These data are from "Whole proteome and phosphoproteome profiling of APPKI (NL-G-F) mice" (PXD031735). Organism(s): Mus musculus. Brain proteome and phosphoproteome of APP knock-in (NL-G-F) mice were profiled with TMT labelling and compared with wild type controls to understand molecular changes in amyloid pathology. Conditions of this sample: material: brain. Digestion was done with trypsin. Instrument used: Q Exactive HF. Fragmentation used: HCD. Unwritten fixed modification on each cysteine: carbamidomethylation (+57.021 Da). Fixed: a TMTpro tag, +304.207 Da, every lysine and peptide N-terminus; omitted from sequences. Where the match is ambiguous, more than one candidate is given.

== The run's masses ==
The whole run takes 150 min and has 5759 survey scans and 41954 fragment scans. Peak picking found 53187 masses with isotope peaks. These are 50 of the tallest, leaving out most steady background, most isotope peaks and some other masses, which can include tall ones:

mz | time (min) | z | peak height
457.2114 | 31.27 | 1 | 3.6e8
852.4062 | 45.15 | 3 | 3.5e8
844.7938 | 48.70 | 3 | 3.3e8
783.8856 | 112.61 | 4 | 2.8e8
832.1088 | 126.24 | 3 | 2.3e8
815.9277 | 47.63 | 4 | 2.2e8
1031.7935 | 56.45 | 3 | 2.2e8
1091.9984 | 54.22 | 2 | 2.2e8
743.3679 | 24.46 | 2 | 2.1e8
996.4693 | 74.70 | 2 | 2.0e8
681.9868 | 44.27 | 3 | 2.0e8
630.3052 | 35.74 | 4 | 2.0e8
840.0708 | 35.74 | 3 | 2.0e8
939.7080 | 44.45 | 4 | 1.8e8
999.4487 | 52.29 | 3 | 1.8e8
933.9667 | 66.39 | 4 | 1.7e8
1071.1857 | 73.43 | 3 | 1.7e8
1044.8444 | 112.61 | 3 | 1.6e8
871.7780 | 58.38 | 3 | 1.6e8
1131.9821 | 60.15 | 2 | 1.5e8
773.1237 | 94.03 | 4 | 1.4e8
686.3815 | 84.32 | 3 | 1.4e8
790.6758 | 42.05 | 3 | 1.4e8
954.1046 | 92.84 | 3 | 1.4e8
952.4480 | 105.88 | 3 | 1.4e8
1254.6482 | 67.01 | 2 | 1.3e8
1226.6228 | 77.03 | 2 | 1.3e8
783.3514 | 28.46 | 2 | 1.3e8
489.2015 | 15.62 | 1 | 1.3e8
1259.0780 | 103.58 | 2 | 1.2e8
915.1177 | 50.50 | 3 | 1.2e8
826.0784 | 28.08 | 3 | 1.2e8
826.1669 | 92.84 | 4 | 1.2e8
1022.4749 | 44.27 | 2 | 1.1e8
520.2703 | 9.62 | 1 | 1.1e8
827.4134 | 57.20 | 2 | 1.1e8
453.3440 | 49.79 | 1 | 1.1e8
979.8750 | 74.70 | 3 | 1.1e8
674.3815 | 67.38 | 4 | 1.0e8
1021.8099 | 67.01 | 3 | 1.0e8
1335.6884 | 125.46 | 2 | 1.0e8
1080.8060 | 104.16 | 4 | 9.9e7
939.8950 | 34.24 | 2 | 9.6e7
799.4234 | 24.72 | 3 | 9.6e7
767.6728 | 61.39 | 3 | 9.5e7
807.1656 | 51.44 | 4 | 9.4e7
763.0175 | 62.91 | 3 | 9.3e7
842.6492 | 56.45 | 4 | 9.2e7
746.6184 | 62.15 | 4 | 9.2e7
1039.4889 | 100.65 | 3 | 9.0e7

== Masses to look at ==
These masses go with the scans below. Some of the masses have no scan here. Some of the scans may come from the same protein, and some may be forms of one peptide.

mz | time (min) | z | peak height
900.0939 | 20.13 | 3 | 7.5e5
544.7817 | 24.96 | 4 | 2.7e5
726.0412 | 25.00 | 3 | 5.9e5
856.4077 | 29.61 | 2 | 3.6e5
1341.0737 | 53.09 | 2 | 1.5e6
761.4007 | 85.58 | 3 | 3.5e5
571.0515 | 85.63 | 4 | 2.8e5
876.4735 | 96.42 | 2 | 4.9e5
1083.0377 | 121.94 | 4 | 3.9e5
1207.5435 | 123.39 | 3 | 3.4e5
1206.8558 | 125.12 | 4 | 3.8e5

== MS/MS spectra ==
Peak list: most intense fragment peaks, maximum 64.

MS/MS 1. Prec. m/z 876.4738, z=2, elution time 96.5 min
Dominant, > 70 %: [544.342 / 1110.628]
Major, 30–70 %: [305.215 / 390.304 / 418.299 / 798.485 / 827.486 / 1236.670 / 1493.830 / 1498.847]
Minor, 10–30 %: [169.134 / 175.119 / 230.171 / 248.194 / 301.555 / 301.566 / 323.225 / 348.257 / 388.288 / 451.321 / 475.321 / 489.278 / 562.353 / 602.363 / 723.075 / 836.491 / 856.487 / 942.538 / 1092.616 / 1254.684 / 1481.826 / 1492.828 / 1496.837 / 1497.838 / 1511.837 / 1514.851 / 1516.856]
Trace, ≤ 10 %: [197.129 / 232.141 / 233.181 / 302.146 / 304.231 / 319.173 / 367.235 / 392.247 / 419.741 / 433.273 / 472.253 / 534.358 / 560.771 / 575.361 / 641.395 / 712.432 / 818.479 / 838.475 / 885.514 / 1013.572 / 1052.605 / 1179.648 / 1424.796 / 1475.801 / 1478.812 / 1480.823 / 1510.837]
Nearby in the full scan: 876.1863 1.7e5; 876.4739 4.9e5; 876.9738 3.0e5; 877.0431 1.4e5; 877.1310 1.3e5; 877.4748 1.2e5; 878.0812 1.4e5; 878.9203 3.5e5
Leading candidate: LGS[Phospho]PAGSPVLGISGR [0.99]
From: Diacylglycerol kinase theta (Dgkq, Q6P5E8)
Fragment annotation: y1+ +R = 175.12, y2+ +G = 232.14, y3+ +S = 319.17, y5+ +GI = 489.28, y6+ +L = 602.36, y8+ +PV = 798.49, y9+ +S = 885.51, y10+ +G = 942.54, y11+ +A = 1013.57, y12+ +P = 1110.63, b1+ +L = 418.30, b2+ +G = 475.32, y3-NH3+ = 302.15, y5-NH3+ = 472.25, y12-H2O+ = 1092.62, y13-H3PO4+ = 1179.65, y14-H3PO4+ = 1236.67, b3-H3PO4+ = 544.34, b4-H3PO4+ = 641.40, b5-H3PO4+ = 712.43, b7-H3PO4+ = 856.49, b9-H3PO4+ = 1052.61, a1+ = 390.30, parent-H3PO4++ = 827.49, internal PV-CO = 169.13, internal PV = 197.13, internal PVLG = 367.24, whole tag = 305.22

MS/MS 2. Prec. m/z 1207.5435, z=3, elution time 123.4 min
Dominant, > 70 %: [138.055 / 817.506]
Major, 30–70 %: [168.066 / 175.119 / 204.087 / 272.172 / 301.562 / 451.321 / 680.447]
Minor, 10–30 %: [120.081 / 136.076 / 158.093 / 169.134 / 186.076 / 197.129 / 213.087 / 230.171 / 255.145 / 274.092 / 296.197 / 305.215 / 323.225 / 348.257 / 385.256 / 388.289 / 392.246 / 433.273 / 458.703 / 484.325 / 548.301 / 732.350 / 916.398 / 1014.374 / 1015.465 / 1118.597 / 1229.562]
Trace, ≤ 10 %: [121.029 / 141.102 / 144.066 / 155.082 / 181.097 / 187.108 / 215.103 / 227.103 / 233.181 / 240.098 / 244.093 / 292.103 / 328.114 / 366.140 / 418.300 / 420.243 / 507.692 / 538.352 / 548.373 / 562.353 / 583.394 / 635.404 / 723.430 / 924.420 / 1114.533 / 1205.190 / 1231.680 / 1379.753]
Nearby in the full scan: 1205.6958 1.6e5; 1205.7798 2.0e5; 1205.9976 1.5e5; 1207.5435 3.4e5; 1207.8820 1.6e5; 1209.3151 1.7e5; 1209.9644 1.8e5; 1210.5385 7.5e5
Leading candidate: QDS[Phospho]DS[Phospho]DVVDVEDTEQDFIGEDHPVVIPR selected as M+1 [0.85]
From: Calmodulin-regulated spectrin-associated protein 1 (Camsap1, A2AHC3)
Fragment annotation: y1+ +R = 175.12, y2+ +P = 272.17, y3+ +I = 385.26, y4+ +V = 484.33, y5+ +V = 583.39, y6+ +P = 680.45, y7+ +H = 817.51, y10+ +GED = 1118.60, y11+ +I = 1231.68, b1+ +Q = 433.27, b2+ +D = 548.30, y1-NH3+ = 158.09, y2-NH3+ = 255.15, b4-H3PO4+ = 732.35, b6-H3PO4+ = 1014.37, internal PVV = 296.20, immonium F = 120.08, whole tag = 305.22

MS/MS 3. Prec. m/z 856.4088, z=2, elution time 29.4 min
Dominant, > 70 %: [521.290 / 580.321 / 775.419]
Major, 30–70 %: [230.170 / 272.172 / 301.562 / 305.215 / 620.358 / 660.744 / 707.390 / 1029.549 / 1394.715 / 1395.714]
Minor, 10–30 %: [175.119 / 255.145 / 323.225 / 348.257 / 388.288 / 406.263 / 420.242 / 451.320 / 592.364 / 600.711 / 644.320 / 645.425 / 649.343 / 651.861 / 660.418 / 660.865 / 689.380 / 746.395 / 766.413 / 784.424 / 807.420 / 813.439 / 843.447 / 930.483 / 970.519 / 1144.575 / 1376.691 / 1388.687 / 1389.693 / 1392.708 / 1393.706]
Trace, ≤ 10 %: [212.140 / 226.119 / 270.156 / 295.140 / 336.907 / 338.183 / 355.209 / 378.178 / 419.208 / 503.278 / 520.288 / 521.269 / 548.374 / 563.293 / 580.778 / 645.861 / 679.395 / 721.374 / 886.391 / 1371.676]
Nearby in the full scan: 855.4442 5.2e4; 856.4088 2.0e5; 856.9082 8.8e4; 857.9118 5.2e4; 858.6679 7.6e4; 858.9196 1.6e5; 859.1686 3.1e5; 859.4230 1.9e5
Leading candidate: TDVSPPS[Phospho]PQM[Oxidation]PR [0.99]
From: Calmodulin-regulated spectrin-associated protein 1 (Camsap1, A2AHC3)
Fragment annotation: y1+ +R = 175.12, y2+ +P = 272.17, y3+ +M[Oxidation] = 419.21, y5+ +PQ = 644.32, b1+ +T = 406.26, b2+ +D = 521.29, b3+ +V = 620.36, b4+ +S = 707.39, y2-NH3+ = 255.15, y3-CH4SO+ = 355.21, y5-CH4SO+ = 580.32, b2-H2O+ = 503.28, b4-H2O+ = 689.38, b7-H3PO4+ = 970.52, a3+ = 592.36, a4+ = 679.40, parent-H3PO4++ = 807.42, whole tag = 305.22

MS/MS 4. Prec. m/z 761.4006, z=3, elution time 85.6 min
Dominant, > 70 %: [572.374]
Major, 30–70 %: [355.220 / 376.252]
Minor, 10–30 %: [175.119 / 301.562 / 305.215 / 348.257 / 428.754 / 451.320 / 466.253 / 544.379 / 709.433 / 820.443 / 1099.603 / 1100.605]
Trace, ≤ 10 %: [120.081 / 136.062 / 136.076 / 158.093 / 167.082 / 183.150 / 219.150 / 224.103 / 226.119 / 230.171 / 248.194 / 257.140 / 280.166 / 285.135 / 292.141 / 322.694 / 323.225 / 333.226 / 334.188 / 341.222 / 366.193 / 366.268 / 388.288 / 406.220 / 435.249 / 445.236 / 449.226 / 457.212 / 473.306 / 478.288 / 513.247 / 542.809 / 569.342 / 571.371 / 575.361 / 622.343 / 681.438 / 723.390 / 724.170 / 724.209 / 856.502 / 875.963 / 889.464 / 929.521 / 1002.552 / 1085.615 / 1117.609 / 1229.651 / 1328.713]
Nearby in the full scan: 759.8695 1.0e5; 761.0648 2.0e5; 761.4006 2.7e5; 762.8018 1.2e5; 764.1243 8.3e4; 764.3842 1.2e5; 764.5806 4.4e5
Leading candidate: APVHFVEPLS[Phospho]PTGVPGHR selected as M+1 [0.99]
From: Calmodulin-regulated spectrin-associated protein 1 (Camsap1, A2AHC3)
Fragment annotation: y1+ +R = 175.12, y4+ +PGH = 466.25, y6+ +GV = 622.34, y7+ +T = 723.39, y8+ +P = 820.44, b1+ +A = 376.25, b2+ +P = 473.31, b3+ +V = 572.37, b4+ +H = 709.43, b4++ = 355.22, b5+ +F = 856.50, b5++ = 428.75, b6++ +V = 478.29, b7++ +E = 542.81, y1-NH3+ = 158.09, y4-NH3+ = 449.23, y9-H3PO4+ = 889.46, y9-H3PO4++ = 445.24, y10-H3PO4+ = 1002.55, y11-H3PO4+ = 1099.60, a1+ = 348.26, a3+ = 544.38, a4+ = 681.44, internal HF-CO = 257.14, internal HF = 285.14, internal PGH = 292.14, internal PVH = 334.19, internal HFVE = 513.25, immonium F = 120.08, whole tag = 305.22, y11-H3PO4+ 13C = 1100.61

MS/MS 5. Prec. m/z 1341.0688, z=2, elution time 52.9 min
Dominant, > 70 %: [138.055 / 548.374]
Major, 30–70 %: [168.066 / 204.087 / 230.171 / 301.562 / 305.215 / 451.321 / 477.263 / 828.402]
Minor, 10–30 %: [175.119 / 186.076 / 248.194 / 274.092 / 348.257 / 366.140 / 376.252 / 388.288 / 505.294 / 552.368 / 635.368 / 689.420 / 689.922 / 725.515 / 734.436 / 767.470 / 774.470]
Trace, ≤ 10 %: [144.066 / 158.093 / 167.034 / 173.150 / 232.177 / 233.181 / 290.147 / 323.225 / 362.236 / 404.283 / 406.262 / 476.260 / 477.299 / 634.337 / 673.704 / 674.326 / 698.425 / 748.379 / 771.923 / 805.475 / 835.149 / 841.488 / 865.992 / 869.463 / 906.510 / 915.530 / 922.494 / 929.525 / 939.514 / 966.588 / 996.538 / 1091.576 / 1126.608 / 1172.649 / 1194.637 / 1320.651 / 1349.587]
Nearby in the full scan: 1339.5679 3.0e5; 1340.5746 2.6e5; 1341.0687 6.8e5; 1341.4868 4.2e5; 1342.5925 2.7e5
Leading candidate: AEENNS[Phospho]GVESSGYGSPGPTWDR selected as M+1 [0.35]; or AEENN[Deamidated]SGVES[Phospho]SGYGSPGPTWDR [0.20]; or AEENNSGVESSGYGS[Phospho]PGPTWDR selected as M+1 [0.10]
From: ATP-dependent RNA helicase A (Dhx9, O70133), if the peptide is right
Fragment annotation for the leading candidate: y1+ +R = 175.12, y2+ +D = 290.15, y5+ +PTW = 674.33, y7+ +PG = 828.40, b1+ +A = 376.25, b2+ +E = 505.29, b3+ +E = 634.34, b4+ +N = 748.38, y1-NH3+ = 158.09, y13-NH3+ = 1349.59, a1+ = 348.26, a2+ = 477.30, whole tag = 305.22

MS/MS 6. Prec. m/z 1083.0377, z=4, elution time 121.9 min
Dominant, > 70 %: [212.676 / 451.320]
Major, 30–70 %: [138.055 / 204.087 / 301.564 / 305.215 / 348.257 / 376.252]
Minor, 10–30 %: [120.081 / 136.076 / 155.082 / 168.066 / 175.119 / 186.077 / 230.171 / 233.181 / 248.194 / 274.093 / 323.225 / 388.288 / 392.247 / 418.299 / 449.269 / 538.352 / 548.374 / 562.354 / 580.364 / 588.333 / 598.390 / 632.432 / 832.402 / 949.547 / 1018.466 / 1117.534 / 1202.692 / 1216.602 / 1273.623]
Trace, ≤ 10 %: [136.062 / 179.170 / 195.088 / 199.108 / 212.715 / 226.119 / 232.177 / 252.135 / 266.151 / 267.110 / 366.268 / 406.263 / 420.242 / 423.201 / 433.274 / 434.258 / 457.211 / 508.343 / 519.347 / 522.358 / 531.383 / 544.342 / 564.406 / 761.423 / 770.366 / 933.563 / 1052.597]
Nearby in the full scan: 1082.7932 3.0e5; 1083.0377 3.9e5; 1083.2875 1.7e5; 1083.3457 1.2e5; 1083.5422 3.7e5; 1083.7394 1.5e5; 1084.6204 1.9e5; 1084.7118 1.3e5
Leading candidate: APDEDGEVVGHESS[Phospho]VELGGDSDQKPGVGFFFK selected as M+1 [0.30]; or APDEDGEVVGHES[Phospho]SVELGGDSDQKPGVGFFFK selected as M+1 [0.30]; or APDEDGEVVGHESSVELGGDS[Phospho]DQKPGVGFFFK selected as M+1 [0.25]
From: Calmodulin-regulated spectrin-associated protein 1 (Camsap1, A2AHC3)
Fragment annotation for the leading candidate: y1+ +K = 451.32, y2+ +F = 598.39, y5+ +GFF = 949.55, y8+ +PGV = 1202.69, b1+ +A = 376.25, b3+ +PD = 588.33, b5+ +ED = 832.40, b7+ +GE = 1018.47, b8+ +V = 1117.53, b9+ +V = 1216.60, b10+ +G = 1273.62, b12++ +HE = 770.37, a1+ = 348.26, internal VGHE = 423.20, immonium F = 120.08, whole tag = 305.22

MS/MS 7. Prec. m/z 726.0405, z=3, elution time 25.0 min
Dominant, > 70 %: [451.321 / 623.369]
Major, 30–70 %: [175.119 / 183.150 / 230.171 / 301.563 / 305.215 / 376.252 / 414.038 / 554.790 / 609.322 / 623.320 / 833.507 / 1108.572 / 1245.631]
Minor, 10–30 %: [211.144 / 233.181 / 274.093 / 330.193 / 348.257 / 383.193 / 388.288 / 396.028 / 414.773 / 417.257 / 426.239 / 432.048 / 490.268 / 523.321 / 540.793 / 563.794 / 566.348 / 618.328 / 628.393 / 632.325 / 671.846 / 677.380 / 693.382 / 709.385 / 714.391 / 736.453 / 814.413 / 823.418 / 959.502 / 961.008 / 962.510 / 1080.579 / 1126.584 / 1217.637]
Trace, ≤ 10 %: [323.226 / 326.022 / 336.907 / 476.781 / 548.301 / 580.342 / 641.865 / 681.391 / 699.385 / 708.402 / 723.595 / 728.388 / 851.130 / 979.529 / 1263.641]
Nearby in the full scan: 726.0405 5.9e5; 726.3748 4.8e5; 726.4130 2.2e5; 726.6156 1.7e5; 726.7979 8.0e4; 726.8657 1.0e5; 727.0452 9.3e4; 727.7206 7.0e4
Leading candidate: TRYGS[Phospho]QEHPIGDK [0.85]; or T[Phospho]RYGSQEHPIGDK [0.15]
From: Ras GTPase-activating protein 3 (Rasa3, Q60790)
Fragment annotation for the leading candidate: y1+ +K = 451.32, y2+ +D = 566.35, y3+ +G = 623.37, y4+ +I = 736.45, y5+ +P = 833.51, y5++ = 417.26, y6-H2O++ = 476.78, b3-NH3+ = 708.40, b5-H3PO4++ = 426.24, b6-H3PO4+ = 979.53, b6-H3PO4++ = 490.27, b7-H3PO4+ = 1108.57, b7-H3PO4++ = 554.79, b8-H3PO4+ = 1245.63, b8-H3PO4++ = 623.32, b9-H3PO4++ = 671.85, b10-H3PO4++ = 728.39, b12-H3PO4++ = 814.41, parent-H3PO4+++ = 693.38, internal PIGD = 383.19, whole tag = 305.22

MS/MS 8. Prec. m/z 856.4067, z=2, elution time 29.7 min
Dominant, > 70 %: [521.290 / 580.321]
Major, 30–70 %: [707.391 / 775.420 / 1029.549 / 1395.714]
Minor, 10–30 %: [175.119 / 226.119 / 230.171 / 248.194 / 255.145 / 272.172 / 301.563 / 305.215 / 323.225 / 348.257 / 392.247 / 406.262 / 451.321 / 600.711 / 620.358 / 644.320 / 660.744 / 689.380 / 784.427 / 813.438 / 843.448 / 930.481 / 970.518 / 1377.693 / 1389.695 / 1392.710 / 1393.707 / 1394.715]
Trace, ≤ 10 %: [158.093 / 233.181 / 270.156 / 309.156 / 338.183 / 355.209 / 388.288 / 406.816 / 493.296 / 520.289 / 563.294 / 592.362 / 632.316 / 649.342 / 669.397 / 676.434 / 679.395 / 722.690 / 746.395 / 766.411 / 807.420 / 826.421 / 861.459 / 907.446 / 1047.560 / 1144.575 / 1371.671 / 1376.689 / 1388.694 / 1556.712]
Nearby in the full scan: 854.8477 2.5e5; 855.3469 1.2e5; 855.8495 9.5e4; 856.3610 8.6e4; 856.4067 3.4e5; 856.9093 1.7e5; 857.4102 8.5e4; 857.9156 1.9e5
Same precursor as scan 3 and at about the same time. The peaks in common include that scan's b1+, b2+, b3+, b4+, y1+, y2+ and y5+.
Leading candidate: TDVSPPS[Phospho]PQM[Oxidation]PR [0.99]
From: Calmodulin-regulated spectrin-associated protein 1 (Camsap1, A2AHC3)
Fragment annotation: y1+ +R = 175.12, y2+ +P = 272.17, y5+ +PQM[Oxidation] = 644.32, b1+ +T = 406.26, b2+ +D = 521.29, b3+ +V = 620.36, b4+ +S = 707.39, y1-NH3+ = 158.09, y2-NH3+ = 255.15, y3-CH4SO+ = 355.21, y5-CH4SO+ = 580.32, y8-H3PO4+ = 907.45, b4-H2O+ = 689.38, b7-H3PO4+ = 970.52, a2+ = 493.30, a3+ = 592.36, a4+ = 679.40, parent-H3PO4++ = 807.42, whole tag = 305.22

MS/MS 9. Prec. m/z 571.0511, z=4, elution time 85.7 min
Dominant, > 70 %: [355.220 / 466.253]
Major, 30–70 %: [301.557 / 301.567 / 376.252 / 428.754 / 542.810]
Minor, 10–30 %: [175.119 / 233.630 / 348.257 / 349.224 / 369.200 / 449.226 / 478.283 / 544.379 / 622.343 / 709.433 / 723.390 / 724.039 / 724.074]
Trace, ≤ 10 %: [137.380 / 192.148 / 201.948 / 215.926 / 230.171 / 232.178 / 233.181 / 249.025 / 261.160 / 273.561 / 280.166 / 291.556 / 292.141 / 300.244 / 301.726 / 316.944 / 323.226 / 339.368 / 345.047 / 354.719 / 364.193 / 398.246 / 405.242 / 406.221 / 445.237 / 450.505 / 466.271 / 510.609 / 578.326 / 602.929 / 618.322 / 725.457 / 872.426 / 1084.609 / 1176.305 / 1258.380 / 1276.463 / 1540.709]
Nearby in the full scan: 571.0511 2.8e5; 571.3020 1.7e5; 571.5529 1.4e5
Leading candidate: APVHFVEPLS[Phospho]PTGVPGHR [0.98]
From: Calmodulin-regulated spectrin-associated protein 1 (Camsap1, A2AHC3)
Fragment annotation: y1+ +R = 175.12, y3+ +GH = 369.20, y4+ +P = 466.25, y4++ = 233.63, y6+ +GV = 622.34, y7+ +T = 723.39, b1+ +A = 376.25, b4+ +PVH = 709.43, b4++ = 355.22, b5++ +F = 428.75, b6++ +V = 478.28, b7+ +E = 1084.61, b7++ = 542.81, y4-NH3+ = 449.23, y9-H3PO4++ = 445.24, a1+ = 348.26, a3+ = 544.38, internal PGH = 292.14

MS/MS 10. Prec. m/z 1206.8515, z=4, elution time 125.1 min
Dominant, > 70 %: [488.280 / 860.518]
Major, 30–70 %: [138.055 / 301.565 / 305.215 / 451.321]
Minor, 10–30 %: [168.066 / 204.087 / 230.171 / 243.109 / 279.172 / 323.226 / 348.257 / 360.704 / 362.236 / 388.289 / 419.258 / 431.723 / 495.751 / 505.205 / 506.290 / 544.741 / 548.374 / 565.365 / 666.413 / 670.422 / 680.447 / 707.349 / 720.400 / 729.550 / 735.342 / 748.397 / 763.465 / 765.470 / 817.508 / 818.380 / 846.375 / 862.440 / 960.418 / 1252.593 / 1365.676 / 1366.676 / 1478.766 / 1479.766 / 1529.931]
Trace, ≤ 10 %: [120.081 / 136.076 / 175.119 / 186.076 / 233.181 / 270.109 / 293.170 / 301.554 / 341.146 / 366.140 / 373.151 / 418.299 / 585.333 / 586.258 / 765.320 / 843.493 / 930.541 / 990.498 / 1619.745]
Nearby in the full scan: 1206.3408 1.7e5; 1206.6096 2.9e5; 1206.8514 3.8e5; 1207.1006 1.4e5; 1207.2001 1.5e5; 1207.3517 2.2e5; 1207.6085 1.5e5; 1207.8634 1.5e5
Leading candidate: GGS[Phospho]PYNQFDIIPGDTLGGHTGPAGDSWLPAKS[Phospho]PPTNK selected as M+2 [0.90]
From: Trinucleotide repeat-containing gene 6B protein (Tnrc6b, Q8BKI2)
Fragment annotation: y1+ +K = 451.32, y2+ +N = 565.37, y3+ +T = 666.41, y4+ +P = 763.47, y5+ +P = 860.52, b1+ +G = 362.24, b2+ +G = 419.26, b3+ +S[Phospho] = 586.26, b5+ +PY = 846.38, b6+ +N = 960.42, y5-NH3+ = 843.49, y9-H3PO4+ = 1529.93, y9-H3PO4++ = 765.47, b3-H3PO4+ = 488.28, b4-H3PO4+ = 585.33, b5-H3PO4+ = 748.40, b6-H3PO4+ = 862.44, b7-H3PO4+ = 990.50, b9-H3PO4+ = 1252.59, b10-H3PO4+ = 1365.68, b11-H3PO4+ = 1478.77, a5+ = 818.38, internal NQ = 243.11, internal PGD = 270.11, internal PAGD = 341.15, internal NQFD = 505.21, internal PYNQFD = 765.32, immonium F = 120.08, immonium Y = 136.08, whole tag = 305.22, b10-H3PO4+ 13C = 1366.68, b11-H3PO4+ 13C = 1479.77

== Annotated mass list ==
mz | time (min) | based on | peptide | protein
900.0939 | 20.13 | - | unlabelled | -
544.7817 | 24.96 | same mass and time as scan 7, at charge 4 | TRYGS[Phospho]QEHPIGDK (site uncertain) | Rasa3
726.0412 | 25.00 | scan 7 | TRYGS[Phospho]QEHPIGDK (site uncertain) | Rasa3
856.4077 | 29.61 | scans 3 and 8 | TDVSPPS[Phospho]PQM[Oxidation]PR | Camsap1
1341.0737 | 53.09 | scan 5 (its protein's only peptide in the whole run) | AEENNS[Phospho]GVESSGYGSPGPTWDR selected as M+1 (only a guess) | Dhx9, if the peptide is right (rests on one peptide)
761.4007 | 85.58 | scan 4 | APVHFVEPLS[Phospho]PTGVPGHR selected as M+1 | Camsap1
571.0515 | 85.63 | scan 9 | APVHFVEPLS[Phospho]PTGVPGHR | Camsap1
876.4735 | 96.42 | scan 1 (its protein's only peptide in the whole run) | LGS[Phospho]PAGSPVLGISGR | Dgkq (rests on one peptide)
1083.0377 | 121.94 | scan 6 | APDEDGEVVGHESS[Phospho]VELGGDSDQKPGVGFFFK selected as M+1 (site uncertain) | Camsap1
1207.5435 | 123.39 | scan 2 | QDS[Phospho]DS[Phospho]DVVDVEDTEQDFIGEDHPVVIPR selected as M+1 | Camsap1
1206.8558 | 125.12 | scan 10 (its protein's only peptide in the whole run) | GGS[Phospho]PYNQFDIIPGDTLGGHTGPAGDSWLPAKS[Phospho]PPTNK selected as M+2 | Tnrc6b (rests on one peptide)

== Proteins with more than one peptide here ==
- Scans 2, 3, 4, 6, 8 and 9: 4 peptides of Calmodulin-regulated spectrin-associated protein 1 (Camsap1, A2AHC3). These scans cover residues 547-558, 732-759, 1060-1077 and 1224-1255 of its 1581 residues.